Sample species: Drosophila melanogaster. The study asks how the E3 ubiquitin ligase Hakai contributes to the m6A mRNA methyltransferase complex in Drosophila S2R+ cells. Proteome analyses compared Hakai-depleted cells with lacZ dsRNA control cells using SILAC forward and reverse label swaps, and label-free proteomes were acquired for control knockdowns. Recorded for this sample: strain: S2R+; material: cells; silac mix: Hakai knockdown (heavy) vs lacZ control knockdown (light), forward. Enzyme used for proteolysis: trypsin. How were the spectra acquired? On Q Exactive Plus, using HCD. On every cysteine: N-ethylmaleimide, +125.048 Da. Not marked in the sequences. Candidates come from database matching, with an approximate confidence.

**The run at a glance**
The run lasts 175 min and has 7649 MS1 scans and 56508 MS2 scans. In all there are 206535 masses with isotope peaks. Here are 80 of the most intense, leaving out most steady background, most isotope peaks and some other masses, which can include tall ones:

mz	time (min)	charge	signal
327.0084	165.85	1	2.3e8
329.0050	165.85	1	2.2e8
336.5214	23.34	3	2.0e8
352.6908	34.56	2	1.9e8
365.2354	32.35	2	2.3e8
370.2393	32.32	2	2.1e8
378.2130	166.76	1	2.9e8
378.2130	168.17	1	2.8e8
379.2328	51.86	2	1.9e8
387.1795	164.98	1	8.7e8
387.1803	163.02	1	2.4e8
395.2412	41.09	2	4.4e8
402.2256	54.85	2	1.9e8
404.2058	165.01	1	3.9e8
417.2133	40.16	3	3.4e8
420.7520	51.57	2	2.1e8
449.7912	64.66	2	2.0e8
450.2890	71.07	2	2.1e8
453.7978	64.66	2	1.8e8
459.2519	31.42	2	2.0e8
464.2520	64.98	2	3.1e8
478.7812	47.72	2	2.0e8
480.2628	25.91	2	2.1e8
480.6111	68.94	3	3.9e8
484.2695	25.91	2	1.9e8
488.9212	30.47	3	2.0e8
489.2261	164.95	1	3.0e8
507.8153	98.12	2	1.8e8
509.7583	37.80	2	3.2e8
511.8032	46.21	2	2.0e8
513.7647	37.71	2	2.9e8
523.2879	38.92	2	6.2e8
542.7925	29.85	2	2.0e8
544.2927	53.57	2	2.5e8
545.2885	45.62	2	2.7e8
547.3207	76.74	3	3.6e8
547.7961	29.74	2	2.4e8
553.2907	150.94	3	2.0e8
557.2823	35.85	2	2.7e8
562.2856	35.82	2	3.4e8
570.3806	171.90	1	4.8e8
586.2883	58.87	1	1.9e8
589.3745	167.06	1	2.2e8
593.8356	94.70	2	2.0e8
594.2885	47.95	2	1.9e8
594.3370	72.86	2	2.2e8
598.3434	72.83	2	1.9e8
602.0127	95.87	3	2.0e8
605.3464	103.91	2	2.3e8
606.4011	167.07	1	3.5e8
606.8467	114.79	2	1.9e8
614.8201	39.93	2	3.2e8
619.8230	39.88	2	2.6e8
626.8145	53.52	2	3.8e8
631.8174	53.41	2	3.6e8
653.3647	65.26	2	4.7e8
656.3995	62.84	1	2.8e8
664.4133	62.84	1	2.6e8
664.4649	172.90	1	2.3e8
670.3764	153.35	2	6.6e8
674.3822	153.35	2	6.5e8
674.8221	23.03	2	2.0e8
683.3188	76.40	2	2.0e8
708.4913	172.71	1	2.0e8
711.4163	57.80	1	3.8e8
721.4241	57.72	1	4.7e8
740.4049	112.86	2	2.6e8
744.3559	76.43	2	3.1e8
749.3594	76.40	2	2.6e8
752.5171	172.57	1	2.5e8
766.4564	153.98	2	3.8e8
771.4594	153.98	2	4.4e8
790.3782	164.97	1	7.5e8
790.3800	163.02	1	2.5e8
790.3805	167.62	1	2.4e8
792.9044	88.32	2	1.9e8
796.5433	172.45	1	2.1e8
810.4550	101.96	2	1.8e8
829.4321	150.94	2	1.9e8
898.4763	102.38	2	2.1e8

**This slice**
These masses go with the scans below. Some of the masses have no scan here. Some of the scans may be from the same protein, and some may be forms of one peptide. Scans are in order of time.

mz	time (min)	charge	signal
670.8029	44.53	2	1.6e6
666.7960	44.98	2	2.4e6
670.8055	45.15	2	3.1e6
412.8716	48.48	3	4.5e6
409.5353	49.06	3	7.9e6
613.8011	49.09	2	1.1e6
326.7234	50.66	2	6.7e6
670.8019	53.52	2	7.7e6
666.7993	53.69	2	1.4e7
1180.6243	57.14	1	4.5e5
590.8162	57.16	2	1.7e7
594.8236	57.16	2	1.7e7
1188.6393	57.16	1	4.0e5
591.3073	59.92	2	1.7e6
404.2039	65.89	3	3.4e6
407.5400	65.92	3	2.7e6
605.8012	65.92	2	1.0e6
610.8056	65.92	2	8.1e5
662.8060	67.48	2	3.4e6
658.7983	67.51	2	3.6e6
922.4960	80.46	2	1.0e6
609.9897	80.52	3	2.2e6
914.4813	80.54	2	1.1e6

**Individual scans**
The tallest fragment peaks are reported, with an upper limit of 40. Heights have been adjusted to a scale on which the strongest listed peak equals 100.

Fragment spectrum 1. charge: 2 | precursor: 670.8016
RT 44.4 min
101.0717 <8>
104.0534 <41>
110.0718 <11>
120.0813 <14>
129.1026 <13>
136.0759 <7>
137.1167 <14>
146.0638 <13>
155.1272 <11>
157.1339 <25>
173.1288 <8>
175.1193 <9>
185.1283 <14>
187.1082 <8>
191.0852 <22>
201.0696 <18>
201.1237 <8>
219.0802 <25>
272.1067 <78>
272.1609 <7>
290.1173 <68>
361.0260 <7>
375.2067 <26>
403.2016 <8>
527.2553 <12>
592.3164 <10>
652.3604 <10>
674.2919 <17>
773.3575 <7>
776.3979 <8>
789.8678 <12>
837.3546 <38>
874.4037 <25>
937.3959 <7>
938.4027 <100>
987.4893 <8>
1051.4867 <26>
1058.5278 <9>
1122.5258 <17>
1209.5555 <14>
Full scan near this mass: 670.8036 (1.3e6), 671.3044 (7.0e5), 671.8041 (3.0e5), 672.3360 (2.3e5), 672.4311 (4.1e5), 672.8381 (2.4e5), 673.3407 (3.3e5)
Candidates, best first:
1. MSAITYM[+15.9949]DQEK[+8.0142] (99%)
Source protein: Serine/threonine-protein kinase polo (polo, P52304)
Marked peaks: {"Imm-Q": 101.0717, "Imm-M": 104.0534, "Imm-Y": 136.0759, "y1-H2O": 137.1167, "y1": 155.1272, "internal AI-CO": 157.1339, "internal AI": 185.1283, "a2": 191.0852, "b2-H2O": 201.0696, "b2": 219.0802, "b3-H2O": 272.1067, "internal SAI": 272.1609, "b3": 290.1173, "a4": 375.2067, "b4": 403.2016, "y4": 527.2553, "y5": 674.2919, "y6-CH4SO": 773.3575, "y6": 837.3546, "y7-CH4SO": 874.4037, "y7": 938.4027, "y8-CH4SO": 987.4893, "y8": 1051.4867, "y9-CH4SO": 1058.5278, "y9": 1122.5258, "y10": 1209.5555}

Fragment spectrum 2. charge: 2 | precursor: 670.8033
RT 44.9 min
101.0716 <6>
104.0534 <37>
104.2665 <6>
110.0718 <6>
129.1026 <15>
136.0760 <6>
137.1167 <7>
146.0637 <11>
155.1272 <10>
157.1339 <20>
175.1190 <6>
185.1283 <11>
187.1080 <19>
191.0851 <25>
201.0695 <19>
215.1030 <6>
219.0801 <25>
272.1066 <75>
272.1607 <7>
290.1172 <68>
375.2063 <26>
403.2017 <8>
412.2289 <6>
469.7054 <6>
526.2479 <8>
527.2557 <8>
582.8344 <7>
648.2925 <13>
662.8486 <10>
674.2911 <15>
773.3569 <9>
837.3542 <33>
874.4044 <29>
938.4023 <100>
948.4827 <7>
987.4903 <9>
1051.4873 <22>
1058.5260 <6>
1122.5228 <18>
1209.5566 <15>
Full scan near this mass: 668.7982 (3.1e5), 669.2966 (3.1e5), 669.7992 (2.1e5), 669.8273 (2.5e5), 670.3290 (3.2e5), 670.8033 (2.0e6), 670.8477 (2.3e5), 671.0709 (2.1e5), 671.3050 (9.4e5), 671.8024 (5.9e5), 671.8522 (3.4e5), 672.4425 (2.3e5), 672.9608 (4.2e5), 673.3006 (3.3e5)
The same precursor as scan 1. Shared peaks include scan 1's y1, y4, y5, y6, y7, y8, y9 and y10.
Candidates, best first:
1. MSAITYM[+15.9949]DQEK[+8.0142] (99%)
Source protein: Serine/threonine-protein kinase polo (polo, P52304)
Marked peaks: {"Imm-Q": 101.0716, "Imm-M": 104.0534, "Imm-Y": 136.0760, "y1-H2O": 137.1167, "y1": 155.1272, "internal AI-CO": 157.1339, "internal AI": 185.1283, "a2": 191.0851, "b2-H2O": 201.0695, "b2": 219.0801, "b3-H2O": 272.1066, "internal SAI": 272.1607, "b3": 290.1172, "a4": 375.2063, "b4": 403.2017, "y3": 412.2289, "y7^2+": 469.7054, "y8^2+": 526.2479, "y4": 527.2557, "y5": 674.2911, "y6-CH4SO": 773.3569, "y6": 837.3542, "y7-CH4SO": 874.4044, "y7": 938.4023, "y8-CH4SO": 987.4903, "y8": 1051.4873, "y9-CH4SO": 1058.5260, "y9": 1122.5228, "y10": 1209.5566}

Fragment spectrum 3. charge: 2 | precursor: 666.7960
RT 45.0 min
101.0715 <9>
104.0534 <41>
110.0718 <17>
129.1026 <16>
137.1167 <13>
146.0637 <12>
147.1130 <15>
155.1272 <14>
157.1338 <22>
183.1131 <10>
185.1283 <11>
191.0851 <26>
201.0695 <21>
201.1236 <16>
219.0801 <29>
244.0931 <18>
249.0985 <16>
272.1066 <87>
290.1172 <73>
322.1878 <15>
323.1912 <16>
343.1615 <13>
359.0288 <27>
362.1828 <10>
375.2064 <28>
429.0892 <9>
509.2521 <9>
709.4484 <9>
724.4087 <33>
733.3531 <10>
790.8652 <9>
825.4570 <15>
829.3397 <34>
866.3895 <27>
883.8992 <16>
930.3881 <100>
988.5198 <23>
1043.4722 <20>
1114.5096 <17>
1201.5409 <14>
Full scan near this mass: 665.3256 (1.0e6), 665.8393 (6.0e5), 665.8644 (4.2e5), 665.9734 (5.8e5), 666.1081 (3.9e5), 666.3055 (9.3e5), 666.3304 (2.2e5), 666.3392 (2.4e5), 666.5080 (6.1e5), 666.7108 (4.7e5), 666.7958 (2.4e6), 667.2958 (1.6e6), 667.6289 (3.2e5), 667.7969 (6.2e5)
Against scan 1, the neutral mass is about 8.01 Da lighter. Recurring here: that scan's b2 and b3. Moved by the same mass: that scan's y1 to 147.1130, y6 to 829.3397, y7 to 930.3881, y8 to 1043.4722, y9 to 1114.5096.
Candidates, best first:
1. MSAITYM[+15.9949]DQEK (99%)
Source protein: Serine/threonine-protein kinase polo (polo, P52304)
Marked peaks: {"Imm-Q": 101.0715, "Imm-M": 104.0534, "y1-H2O": 129.1026, "y1": 147.1130, "internal AI-CO": 157.1338, "internal AI": 185.1283, "a2": 191.0851, "b2-H2O": 201.0695, "b2": 219.0801, "internal DQ": 244.0931, "b3-H2O": 272.1066, "b3": 290.1172, "y6": 829.3397, "y7-CH4SO": 866.3895, "y7": 930.3881, "y8": 1043.4722, "y9": 1114.5096, "y10": 1201.5409}

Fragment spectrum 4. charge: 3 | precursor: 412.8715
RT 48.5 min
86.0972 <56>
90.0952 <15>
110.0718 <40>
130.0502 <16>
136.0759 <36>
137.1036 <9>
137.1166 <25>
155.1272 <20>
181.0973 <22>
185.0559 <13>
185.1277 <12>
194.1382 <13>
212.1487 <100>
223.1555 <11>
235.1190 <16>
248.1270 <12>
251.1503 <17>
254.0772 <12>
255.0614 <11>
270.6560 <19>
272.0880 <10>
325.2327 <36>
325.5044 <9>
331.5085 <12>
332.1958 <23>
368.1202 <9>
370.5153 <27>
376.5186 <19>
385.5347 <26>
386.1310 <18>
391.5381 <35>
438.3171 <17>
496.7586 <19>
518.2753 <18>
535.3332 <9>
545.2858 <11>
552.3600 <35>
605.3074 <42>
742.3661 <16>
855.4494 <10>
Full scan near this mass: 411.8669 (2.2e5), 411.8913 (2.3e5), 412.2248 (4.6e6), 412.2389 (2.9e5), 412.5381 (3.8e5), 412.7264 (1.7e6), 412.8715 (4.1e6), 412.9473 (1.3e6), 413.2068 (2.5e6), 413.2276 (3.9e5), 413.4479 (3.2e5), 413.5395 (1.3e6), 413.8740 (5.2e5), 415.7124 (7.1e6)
Candidates, best first:
1. M[+15.9949]PHLHSWFR[+10.0083] (99%)
Source protein: Serine/threonine-protein kinase polo (polo, P52304)
Marked peaks: {"Imm-L/I": 86.0972, "Imm-H": 110.0718, "b2-CH4SO": 181.0973, "y1": 185.1277, "y7^3+": 331.5085, "y2": 332.1958, "prec-CH4SO^3+": 391.5381, "y7^2+": 496.7586, "y3": 518.2753, "y8^2+": 545.2858, "y4": 605.3074, "y5": 742.3661, "y6": 855.4494}

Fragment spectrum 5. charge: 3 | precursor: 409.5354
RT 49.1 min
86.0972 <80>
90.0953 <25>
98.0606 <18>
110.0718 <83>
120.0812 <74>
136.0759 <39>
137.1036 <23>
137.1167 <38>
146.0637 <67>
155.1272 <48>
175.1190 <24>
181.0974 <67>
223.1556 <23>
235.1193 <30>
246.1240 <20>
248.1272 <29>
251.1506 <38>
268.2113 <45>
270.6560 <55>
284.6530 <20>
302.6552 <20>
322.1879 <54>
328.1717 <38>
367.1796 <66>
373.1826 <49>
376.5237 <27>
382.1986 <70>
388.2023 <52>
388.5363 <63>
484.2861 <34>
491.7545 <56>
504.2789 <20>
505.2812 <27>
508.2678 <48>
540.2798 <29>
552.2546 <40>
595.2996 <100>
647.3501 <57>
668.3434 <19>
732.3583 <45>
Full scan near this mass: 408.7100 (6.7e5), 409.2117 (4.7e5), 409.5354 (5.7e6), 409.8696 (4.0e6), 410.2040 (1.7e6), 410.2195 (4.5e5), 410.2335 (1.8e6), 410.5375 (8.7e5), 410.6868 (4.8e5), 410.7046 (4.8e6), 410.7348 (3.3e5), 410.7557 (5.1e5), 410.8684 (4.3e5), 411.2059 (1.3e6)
Compared with scan 4, the neutral mass is about 10.01 Da lighter. Moved by the same mass: scan 4's y1 to 175.1190, y2 to 322.1879, y3 to 508.2678, y4 to 595.2996, y5 to 732.3583.
Candidates, best first:
1. M[+15.9949]PHLHSWFR (99%)
Source protein: Serine/threonine-protein kinase polo (polo, P52304)
Marked peaks: {"Imm-L/I": 86.0972, "Imm-H": 110.0718, "Imm-F": 120.0812, "y1": 175.1190, "b2-CH4SO": 181.0974, "y3-NH3^2+": 246.1240, "y2": 322.1879, "y7^3+": 328.1717, "prec-CH4SO^3+": 388.2023, "prec-CH4SO^3+ isotope": 388.5363, "y7^2+": 491.7545, "y3": 508.2678, "y8^2+": 540.2798, "y4": 595.2996, "y5": 732.3583}

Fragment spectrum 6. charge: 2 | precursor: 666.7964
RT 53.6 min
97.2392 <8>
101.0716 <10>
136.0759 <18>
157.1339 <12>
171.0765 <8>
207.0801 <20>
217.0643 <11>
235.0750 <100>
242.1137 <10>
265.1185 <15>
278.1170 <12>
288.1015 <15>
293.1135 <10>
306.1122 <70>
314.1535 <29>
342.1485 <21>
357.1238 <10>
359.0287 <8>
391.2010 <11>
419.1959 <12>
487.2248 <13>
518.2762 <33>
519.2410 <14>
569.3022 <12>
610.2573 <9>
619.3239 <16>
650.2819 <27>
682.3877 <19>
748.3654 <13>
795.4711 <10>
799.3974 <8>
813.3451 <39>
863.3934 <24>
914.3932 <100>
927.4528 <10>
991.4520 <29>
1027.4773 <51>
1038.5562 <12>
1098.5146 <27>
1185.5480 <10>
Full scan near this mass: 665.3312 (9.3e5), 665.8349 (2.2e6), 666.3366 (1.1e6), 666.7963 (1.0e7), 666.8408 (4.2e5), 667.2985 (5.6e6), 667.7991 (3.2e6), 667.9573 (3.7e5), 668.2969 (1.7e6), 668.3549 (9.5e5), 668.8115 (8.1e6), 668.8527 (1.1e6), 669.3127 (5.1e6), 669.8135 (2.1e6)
Candidates, best first:
1. M[+15.9949]SAITYMDQEK (99%)
Source protein: Serine/threonine-protein kinase polo (polo, P52304)
Marked peaks: {"Imm-Q": 101.0716, "Imm-Y": 136.0759, "b2-CH4SO": 171.0765, "a2": 207.0801, "b2-H2O": 217.0643, "b2": 235.0750, "b3-CH4SO": 242.1137, "internal TY": 265.1185, "a3": 278.1170, "b3-H2O": 288.1015, "b3": 306.1122, "a4": 391.2010, "b4": 419.1959, "y4": 519.2410, "y5": 650.2819, "y6": 813.3451, "y7": 914.3932, "y8": 1027.4773, "y9": 1098.5146, "y10": 1185.5480}

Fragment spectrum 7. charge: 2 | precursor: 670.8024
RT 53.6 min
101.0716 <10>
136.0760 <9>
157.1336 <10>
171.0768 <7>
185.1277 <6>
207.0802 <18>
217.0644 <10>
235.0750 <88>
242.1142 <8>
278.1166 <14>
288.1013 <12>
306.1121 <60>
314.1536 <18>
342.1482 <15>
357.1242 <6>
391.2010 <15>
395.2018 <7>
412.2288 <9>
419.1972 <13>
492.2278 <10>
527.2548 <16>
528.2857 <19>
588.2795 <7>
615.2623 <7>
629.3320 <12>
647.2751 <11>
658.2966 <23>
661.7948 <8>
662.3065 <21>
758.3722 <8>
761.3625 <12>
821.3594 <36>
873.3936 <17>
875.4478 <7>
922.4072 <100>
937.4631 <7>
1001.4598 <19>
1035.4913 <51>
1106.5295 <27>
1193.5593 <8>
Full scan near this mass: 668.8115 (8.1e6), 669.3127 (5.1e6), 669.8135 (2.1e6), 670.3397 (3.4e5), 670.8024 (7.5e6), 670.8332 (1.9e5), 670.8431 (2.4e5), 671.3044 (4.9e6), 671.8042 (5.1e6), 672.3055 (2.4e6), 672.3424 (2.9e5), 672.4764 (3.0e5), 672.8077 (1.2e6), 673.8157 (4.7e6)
Compared with scan 6, this peptide measures about 8.01 Da heavier. The peaks in common include that scan's b2, b3 and b4. Moved by the same mass: that scan's y4 to 527.2548, y5 to 658.2966, y6 to 821.3594, y7 to 922.4072, y8 to 1035.4913.
Candidates, best first:
1. M[+15.9949]SAITYMDQEK[+8.0142] (99%)
Source protein: Serine/threonine-protein kinase polo (polo, P52304)
Marked peaks: {"Imm-Q": 101.0716, "Imm-Y": 136.0760, "internal AI-CO": 157.1336, "b2-CH4SO": 171.0768, "internal AI": 185.1277, "a2": 207.0802, "b2-H2O": 217.0644, "b2": 235.0750, "b3-CH4SO": 242.1142, "a3": 278.1166, "b3-H2O": 288.1013, "b3": 306.1121, "a4": 391.2010, "y3-NH3": 395.2018, "y3": 412.2288, "b4": 419.1972, "y4": 527.2548, "y10-H2O^2+": 588.2795, "y5": 658.2966, "prec-H2O^2+": 661.7948, "y6": 821.3594, "y7": 922.4072, "y8": 1035.4913, "y9": 1106.5295, "y10": 1193.5593}

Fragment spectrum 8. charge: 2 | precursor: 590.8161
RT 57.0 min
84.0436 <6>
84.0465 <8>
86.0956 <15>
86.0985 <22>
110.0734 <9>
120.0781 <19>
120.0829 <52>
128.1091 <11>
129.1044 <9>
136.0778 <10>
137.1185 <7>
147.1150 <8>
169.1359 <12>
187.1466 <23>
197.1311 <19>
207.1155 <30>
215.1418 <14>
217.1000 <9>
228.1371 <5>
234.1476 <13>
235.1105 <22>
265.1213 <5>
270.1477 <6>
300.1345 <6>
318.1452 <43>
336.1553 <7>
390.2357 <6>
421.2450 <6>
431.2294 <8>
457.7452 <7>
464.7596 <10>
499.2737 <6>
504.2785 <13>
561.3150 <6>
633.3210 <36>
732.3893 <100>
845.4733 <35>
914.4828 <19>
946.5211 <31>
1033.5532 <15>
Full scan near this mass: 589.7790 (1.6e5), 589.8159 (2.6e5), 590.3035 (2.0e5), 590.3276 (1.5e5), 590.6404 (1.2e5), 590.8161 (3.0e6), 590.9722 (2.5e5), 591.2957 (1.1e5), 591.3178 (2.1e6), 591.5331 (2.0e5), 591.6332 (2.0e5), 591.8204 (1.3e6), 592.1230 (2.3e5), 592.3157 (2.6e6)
Candidates, best first:
1. FSTIVENGVSK (99%)
Source protein: Serine/threonine-protein kinase polo (polo, P52304)
Marked peaks: {"Imm-E-H2O": 84.0436, "Imm-L/I": 86.0956, "Imm-F": 120.0829, "y1": 147.1150, "a2": 207.1155, "b2-H2O": 217.1000, "y2": 234.1476, "b2": 235.1105, "b3-H2O": 318.1452, "b3": 336.1553, "y4": 390.2357, "b4-H2O": 431.2294, "y9-H2O^2+": 464.7596, "y5": 504.2785, "y6": 633.3210, "y7": 732.3893, "y8": 845.4733, "y9": 946.5211, "y10": 1033.5532}

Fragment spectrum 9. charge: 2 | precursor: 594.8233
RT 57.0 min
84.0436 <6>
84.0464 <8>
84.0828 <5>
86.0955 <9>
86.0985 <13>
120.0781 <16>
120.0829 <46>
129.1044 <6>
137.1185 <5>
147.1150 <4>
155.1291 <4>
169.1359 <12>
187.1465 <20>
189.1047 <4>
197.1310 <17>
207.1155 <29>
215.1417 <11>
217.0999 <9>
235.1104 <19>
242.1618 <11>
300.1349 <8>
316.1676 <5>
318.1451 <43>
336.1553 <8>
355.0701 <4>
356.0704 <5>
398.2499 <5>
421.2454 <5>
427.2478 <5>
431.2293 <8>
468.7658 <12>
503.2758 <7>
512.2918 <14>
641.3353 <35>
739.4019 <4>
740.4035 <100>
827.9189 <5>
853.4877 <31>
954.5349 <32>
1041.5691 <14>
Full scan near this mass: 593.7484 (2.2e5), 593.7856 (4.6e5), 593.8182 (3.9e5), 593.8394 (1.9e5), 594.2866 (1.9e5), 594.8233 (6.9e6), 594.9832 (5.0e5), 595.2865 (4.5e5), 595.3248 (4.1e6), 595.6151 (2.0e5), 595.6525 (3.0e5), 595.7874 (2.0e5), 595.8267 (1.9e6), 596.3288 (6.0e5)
Relative to scan 8, this peptide measures about 8.01 Da heavier. Shared peaks include scan 8's b2 and b3. Moved by the same mass: scan 8's y1 to 155.1291, y2 to 242.1618, y4 to 398.2499, y5 to 512.2918, y6 to 641.3353.
Candidates, best first:
1. FSTIVENGVSK[+8.0142] (99%)
Source protein: Serine/threonine-protein kinase polo (polo, P52304)
Marked peaks: {"Imm-E-H2O": 84.0436, "Imm-L/I": 86.0955, "Imm-F": 120.0829, "y1": 155.1291, "a2": 207.1155, "b2-H2O": 217.0999, "b2": 235.1104, "y2": 242.1618, "b3-H2O": 318.1451, "b3": 336.1553, "y4": 398.2499, "y8^2+": 427.2478, "b4-H2O": 431.2293, "y9-H2O^2+": 468.7658, "y5": 512.2918, "y6": 641.3353, "y7": 740.4035, "y8": 853.4877, "y9": 954.5349, "y10": 1041.5691}

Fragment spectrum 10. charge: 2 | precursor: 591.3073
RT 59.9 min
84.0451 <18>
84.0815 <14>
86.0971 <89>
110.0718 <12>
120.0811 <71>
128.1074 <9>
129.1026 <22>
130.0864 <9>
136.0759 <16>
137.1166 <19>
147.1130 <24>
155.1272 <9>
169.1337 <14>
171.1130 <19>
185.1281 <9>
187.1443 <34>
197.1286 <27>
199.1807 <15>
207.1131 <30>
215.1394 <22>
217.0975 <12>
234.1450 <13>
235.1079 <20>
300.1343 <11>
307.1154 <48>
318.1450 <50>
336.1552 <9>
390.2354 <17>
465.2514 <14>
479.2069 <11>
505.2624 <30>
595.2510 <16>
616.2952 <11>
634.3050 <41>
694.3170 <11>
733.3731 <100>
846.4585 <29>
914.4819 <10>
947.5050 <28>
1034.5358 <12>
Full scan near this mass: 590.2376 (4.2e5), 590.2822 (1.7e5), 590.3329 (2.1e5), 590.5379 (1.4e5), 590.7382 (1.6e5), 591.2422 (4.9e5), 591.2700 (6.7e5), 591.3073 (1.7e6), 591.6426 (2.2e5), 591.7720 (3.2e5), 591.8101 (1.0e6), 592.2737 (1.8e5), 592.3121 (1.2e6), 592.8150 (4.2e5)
Compared with scan 8, this peptide measures about 0.98 Da heavier. Recurring here: scan 8's b2, b3, y1, y2 and y4. Shifted by that mass: scan 8's y5 to 505.2624, y6 to 634.3050, y7 to 733.3731, y8 to 846.4585, y9 to 947.5050.
Candidates, best first:
1. FSTIVEN[+0.9840]GVSK (99%)
Source protein: Serine/threonine-protein kinase polo (polo, P52304)
Marked peaks: {"Imm-E-H2O": 84.0451, "Imm-K-NH3": 84.0815, "Imm-L/I": 86.0971, "Imm-F": 120.0811, "y1-H2O": 129.1026, "y1-NH3": 130.0864, "y1": 147.1130, "internal TI-CO": 187.1443, "internal TI-H2O": 197.1286, "a2": 207.1131, "internal TI": 215.1394, "b2-H2O": 217.0975, "y2": 234.1450, "b2": 235.1079, "b3-H2O": 318.1450, "b3": 336.1552, "y4": 390.2354, "y9-H2O^2+": 465.2514, "y5": 505.2624, "y6-H2O": 616.2952, "y6": 634.3050, "y7": 733.3731, "y8": 846.4585, "y9": 947.5050, "y10": 1034.5358}

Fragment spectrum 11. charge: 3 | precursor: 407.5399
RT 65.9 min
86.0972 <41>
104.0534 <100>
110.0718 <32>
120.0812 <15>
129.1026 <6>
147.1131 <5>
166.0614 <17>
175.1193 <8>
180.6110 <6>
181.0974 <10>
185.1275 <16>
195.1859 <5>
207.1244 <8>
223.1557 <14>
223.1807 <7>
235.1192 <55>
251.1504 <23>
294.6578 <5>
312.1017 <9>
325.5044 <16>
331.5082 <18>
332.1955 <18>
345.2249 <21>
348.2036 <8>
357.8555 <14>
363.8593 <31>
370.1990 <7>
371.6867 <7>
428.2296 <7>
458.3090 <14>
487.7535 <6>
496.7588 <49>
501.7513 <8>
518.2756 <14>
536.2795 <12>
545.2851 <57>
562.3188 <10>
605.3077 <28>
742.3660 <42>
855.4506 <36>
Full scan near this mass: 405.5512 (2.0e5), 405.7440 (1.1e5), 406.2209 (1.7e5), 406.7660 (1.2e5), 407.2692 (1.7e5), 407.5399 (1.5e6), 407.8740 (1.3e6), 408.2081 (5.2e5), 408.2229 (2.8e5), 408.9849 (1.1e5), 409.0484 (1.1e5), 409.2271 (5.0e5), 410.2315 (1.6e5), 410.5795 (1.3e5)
Relative to scan 4, this peptide measures about 15.99 Da lighter. Recurring here: scan 4's y2, y3, y4, y5, y6, y7^2+, y7^3+ and y8^2+.
Candidates, best first:
1. MPHLHSWFR[+10.0083] (99%)
Source protein: Serine/threonine-protein kinase polo (polo, P52304)
Marked peaks: {"Imm-L/I": 86.0972, "Imm-M": 104.0534, "Imm-H": 110.0718, "Imm-F": 120.0812, "y1": 185.1275, "internal PH-CO": 207.1244, "internal HL-CO": 223.1557, "internal PH": 235.1192, "internal HL": 251.1504, "y7^3+": 331.5082, "y2": 332.1955, "internal PHL": 348.2036, "y8^3+": 363.8593, "y5^2+": 371.6867, "y6^2+": 428.2296, "y7-H2O^2+": 487.7535, "y7^2+": 496.7588, "y3": 518.2756, "y8-H2O^2+": 536.2795, "y8^2+": 545.2851, "y4": 605.3077, "y5": 742.3660, "y6": 855.4506}

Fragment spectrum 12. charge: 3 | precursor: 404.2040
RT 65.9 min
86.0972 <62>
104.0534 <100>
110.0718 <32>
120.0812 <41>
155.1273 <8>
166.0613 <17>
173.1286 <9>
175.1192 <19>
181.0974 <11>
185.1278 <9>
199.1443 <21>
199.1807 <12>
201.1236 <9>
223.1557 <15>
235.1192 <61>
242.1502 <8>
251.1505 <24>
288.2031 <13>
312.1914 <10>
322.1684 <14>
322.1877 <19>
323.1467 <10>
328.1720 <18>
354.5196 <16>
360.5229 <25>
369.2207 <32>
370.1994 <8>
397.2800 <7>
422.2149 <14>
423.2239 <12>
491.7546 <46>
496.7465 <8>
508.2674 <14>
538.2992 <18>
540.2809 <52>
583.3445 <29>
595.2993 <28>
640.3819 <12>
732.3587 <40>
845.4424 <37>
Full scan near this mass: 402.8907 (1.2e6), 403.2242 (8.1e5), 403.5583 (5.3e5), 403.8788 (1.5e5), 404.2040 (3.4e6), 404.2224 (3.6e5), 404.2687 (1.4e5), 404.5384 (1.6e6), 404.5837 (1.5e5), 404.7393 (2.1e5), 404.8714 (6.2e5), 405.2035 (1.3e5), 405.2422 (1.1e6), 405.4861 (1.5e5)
Relative to scan 11, this peptide measures about 10.01 Da lighter. Shifted by that mass: scan 11's y1 to 175.1192, y2 to 322.1877, y3 to 508.2674, y4 to 595.2993, y5 to 732.3587.
Candidates, best first:
1. MPHLHSWFR (99%)
Source protein: Serine/threonine-protein kinase polo (polo, P52304)
Marked peaks: {"Imm-L/I": 86.0972, "Imm-M": 104.0534, "Imm-H": 110.0718, "Imm-F": 120.0812, "y1": 175.1192, "internal HL-CO": 223.1557, "internal PH": 235.1192, "internal HL": 251.1505, "y2": 322.1877, "y7^3+": 328.1720, "y8^3+": 360.5229, "y6^2+": 423.2239, "y7^2+": 491.7546, "y3": 508.2674, "y8^2+": 540.2809, "y4": 595.2993, "y5": 732.3587, "y6": 845.4424}

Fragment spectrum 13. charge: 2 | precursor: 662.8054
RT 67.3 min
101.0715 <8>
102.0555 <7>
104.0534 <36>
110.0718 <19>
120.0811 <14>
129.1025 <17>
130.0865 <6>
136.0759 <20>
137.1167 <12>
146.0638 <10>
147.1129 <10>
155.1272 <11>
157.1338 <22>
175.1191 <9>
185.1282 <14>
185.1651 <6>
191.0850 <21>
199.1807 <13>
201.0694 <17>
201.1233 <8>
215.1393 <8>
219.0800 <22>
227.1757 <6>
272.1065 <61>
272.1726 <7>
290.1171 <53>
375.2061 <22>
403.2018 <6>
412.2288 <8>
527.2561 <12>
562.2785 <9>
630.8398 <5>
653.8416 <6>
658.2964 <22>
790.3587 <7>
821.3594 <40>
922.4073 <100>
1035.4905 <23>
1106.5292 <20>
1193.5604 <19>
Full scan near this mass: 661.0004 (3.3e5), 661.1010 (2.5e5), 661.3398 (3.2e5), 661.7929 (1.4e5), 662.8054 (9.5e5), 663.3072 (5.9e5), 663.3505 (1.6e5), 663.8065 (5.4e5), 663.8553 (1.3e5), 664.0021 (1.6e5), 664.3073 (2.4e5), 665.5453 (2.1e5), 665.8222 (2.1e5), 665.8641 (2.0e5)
Compared with scan 1, this peptide measures about 15.99 Da lighter. Recurring here: that scan's b2, b3, b4, y1 and y4. Shifted by that mass: scan 1's y5 to 658.2964, y6 to 821.3594, y7 to 922.4073, y8 to 1035.4905, y9 to 1106.5292.
Candidates, best first:
1. MSAITYMDQEK[+8.0142] (99%)
Source protein: Serine/threonine-protein kinase polo (polo, P52304)
Marked peaks: {"Imm-Q": 101.0715, "Imm-E": 102.0555, "Imm-M": 104.0534, "Imm-Y": 136.0759, "y1-H2O": 137.1167, "y1": 155.1272, "internal AI-CO": 157.1338, "internal AI": 185.1282, "a2": 191.0850, "b2-H2O": 201.0694, "internal IT": 215.1393, "b2": 219.0800, "b3-H2O": 272.1065, "b3": 290.1171, "a4": 375.2061, "b4": 403.2018, "y3": 412.2288, "y4": 527.2561, "y5": 658.2964, "y6": 821.3594, "y7": 922.4073, "y8": 1035.4905, "y9": 1106.5292, "y10": 1193.5604}

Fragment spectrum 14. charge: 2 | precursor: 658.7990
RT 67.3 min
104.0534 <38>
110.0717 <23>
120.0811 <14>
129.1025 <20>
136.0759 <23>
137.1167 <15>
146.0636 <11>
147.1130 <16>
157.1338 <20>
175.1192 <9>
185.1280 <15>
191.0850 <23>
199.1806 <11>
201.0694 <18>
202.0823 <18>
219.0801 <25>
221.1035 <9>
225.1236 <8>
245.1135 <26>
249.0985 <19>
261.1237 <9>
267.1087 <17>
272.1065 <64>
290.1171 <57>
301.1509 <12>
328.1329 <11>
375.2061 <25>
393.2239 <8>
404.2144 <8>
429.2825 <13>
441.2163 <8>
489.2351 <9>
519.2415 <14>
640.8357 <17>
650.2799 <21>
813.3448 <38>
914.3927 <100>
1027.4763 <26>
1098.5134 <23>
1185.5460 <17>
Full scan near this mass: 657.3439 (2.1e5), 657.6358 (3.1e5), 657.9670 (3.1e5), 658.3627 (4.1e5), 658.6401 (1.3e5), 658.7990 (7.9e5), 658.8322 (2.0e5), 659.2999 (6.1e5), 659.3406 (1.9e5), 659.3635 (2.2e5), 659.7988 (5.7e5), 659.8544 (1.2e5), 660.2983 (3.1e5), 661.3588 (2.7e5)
Against scan 13, this peptide measures about 8.01 Da lighter. Shared peaks include scan 13's b2 and b3. Moved by the same mass: that scan's y1 to 147.1130, y3 to 404.2144, y4 to 519.2415, y5 to 650.2799, y6 to 813.3448.
Candidates, best first:
1. MSAITYMDQEK (99%)
Source protein: Serine/threonine-protein kinase polo (polo, P52304)
Marked peaks: {"Imm-M": 104.0534, "y1-H2O": 129.1025, "Imm-Y": 136.0759, "y1": 147.1130, "internal AI-CO": 157.1338, "internal AI": 185.1280, "a2": 191.0850, "b2-H2O": 201.0694, "b2": 219.0801, "b3-H2O": 272.1065, "b3": 290.1171, "y3": 404.2144, "y4": 519.2415, "y5": 650.2799, "y6": 813.3448, "y7": 914.3927, "y8": 1027.4763, "y9": 1098.5134, "y10": 1185.5460}

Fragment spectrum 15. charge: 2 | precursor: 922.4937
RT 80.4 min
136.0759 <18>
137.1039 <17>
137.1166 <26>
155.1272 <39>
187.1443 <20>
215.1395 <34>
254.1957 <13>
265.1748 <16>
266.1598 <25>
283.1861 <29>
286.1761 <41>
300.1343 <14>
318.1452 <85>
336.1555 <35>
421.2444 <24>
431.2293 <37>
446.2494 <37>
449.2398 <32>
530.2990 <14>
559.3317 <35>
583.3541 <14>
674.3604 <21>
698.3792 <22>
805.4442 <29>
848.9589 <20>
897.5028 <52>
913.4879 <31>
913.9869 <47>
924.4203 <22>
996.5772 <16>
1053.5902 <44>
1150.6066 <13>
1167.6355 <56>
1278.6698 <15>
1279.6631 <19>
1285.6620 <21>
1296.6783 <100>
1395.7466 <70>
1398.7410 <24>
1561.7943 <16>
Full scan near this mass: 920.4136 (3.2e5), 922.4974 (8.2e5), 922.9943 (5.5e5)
Against scan 9, this peptide measures about 655.34 Da heavier. Shared peaks include that scan's b3 and y1. Moved by the same mass: scan 9's y2 to 897.5028 (y7 here), y4 to 1053.5902 (y9 here), y5 to 1167.6355 (y10 here), y6 to 1296.6783 (y11 here), y7 to 1395.7466 (y12 here).
Candidates, best first:
1. FSTIVENGVSK[+8.0142]DLYQK[+8.0142] (99%)
Source protein: Serine/threonine-protein kinase polo (polo, P52304)
Marked peaks: {"Imm-Y": 136.0759, "y1-H2O": 137.1166, "y1": 155.1272, "internal TI-CO": 187.1443, "internal TI": 215.1395, "y2-H2O": 265.1748, "y2-NH3": 266.1598, "y2": 283.1861, "b3-H2O": 318.1452, "b3": 336.1555, "a4": 421.2444, "b4-H2O": 431.2293, "y3": 446.2494, "b4": 449.2398, "b5-H2O": 530.2990, "y4": 559.3317, "y5": 674.3604, "y12^2+": 698.3792, "y14^2+": 805.4442, "y15^2+": 848.9589, "y7": 897.5028, "prec-H2O^2+": 913.4879, "prec-NH3^2+": 913.9869, "y8": 996.5772, "y9": 1053.5902, "y10-NH3": 1150.6066, "y10": 1167.6355, "y11-H2O": 1278.6698, "y11-NH3": 1279.6631, "b12": 1285.6620, "y11": 1296.6783, "y12": 1395.7466, "b13": 1398.7410, "b14": 1561.7943}

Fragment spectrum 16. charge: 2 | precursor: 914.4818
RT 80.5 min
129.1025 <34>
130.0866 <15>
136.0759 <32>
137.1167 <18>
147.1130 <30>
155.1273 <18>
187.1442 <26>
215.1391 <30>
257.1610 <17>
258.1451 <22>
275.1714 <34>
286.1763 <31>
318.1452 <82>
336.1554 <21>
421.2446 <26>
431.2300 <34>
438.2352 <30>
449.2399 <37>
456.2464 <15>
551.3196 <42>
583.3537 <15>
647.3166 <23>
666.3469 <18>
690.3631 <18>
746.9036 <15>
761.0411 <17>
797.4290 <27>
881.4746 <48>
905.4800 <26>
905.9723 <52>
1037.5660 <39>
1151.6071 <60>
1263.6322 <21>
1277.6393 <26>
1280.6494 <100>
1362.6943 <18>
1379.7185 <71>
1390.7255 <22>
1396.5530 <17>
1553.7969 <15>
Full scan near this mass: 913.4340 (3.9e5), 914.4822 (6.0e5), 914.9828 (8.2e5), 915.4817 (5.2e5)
Against scan 15, this peptide measures about 16.02 Da lighter. Shared peaks include scan 15's b3 and b4. Shifted by that mass: scan 15's y7 to 881.4746, y9 to 1037.5660, y10 to 1151.6071, y11 to 1280.6494, y12 to 1379.7185.
Candidates, best first:
1. FSTIVENGVSKDLYQK (99%)
Source protein: Serine/threonine-protein kinase polo (polo, P52304)
Marked peaks: {"y1-H2O": 129.1025, "y1-NH3": 130.0866, "Imm-Y": 136.0759, "y1": 147.1130, "internal TI-CO": 187.1442, "internal TI": 215.1391, "y2-H2O": 257.1610, "y2-NH3": 258.1451, "y2": 275.1714, "b3-H2O": 318.1452, "b3": 336.1554, "a4": 421.2446, "b4-H2O": 431.2300, "y3": 438.2352, "b4": 449.2399, "internal IVEN": 456.2464, "y4": 551.3196, "y5": 666.3469, "y12^2+": 690.3631, "y13^2+": 746.9036, "y14^2+": 797.4290, "y7": 881.4746, "prec-H2O^2+": 905.4800, "prec-NH3^2+": 905.9723, "y9": 1037.5660, "y10": 1151.6071, "y11-NH3": 1263.6322, "b12": 1277.6393, "y11": 1280.6494, "y12-NH3": 1362.6943, "y12": 1379.7185, "b13": 1390.7255, "b14": 1553.7969}

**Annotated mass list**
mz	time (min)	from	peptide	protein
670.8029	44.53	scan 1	MSAITYM[+15.9949]DQEK[+8.0142]	polo
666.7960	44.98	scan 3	MSAITYM[+15.9949]DQEK	polo
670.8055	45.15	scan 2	MSAITYM[+15.9949]DQEK[+8.0142]	polo
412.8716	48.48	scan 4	M[+15.9949]PHLHSWFR[+10.0083]	polo
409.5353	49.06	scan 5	M[+15.9949]PHLHSWFR	polo
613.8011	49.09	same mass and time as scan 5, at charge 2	M[+15.9949]PHLHSWFR	polo
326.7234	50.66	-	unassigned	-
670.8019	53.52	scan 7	M[+15.9949]SAITYMDQEK[+8.0142]	polo
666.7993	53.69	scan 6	M[+15.9949]SAITYMDQEK	polo
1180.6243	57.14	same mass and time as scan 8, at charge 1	FSTIVENGVSK	polo
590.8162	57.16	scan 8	FSTIVENGVSK	polo
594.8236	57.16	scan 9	FSTIVENGVSK[+8.0142]	polo
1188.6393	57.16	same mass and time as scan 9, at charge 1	FSTIVENGVSK[+8.0142]	polo
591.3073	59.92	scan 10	FSTIVEN[+0.9840]GVSK	polo
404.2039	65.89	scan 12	MPHLHSWFR	polo
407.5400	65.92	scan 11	MPHLHSWFR[+10.0083]	polo
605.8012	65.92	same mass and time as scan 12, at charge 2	MPHLHSWFR	polo
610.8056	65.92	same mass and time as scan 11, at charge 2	MPHLHSWFR[+10.0083]	polo
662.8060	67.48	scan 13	MSAITYMDQEK[+8.0142]	polo
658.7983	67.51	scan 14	MSAITYMDQEK	polo
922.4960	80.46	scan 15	FSTIVENGVSK[+8.0142]DLYQK[+8.0142]	polo
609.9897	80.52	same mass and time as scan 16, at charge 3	FSTIVENGVSKDLYQK	polo
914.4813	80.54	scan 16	FSTIVENGVSKDLYQK	polo

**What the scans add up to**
- Scans 1, 2, 3, 4, 5, 6, 7, 8, 9, 10, 11, 12, 13, 14, 15 and 16: 4 peptides of Serine/threonine-protein kinase polo (polo, P52304). These scans cover residues 489-497, 527-537 and 544-559 of its 576 residues.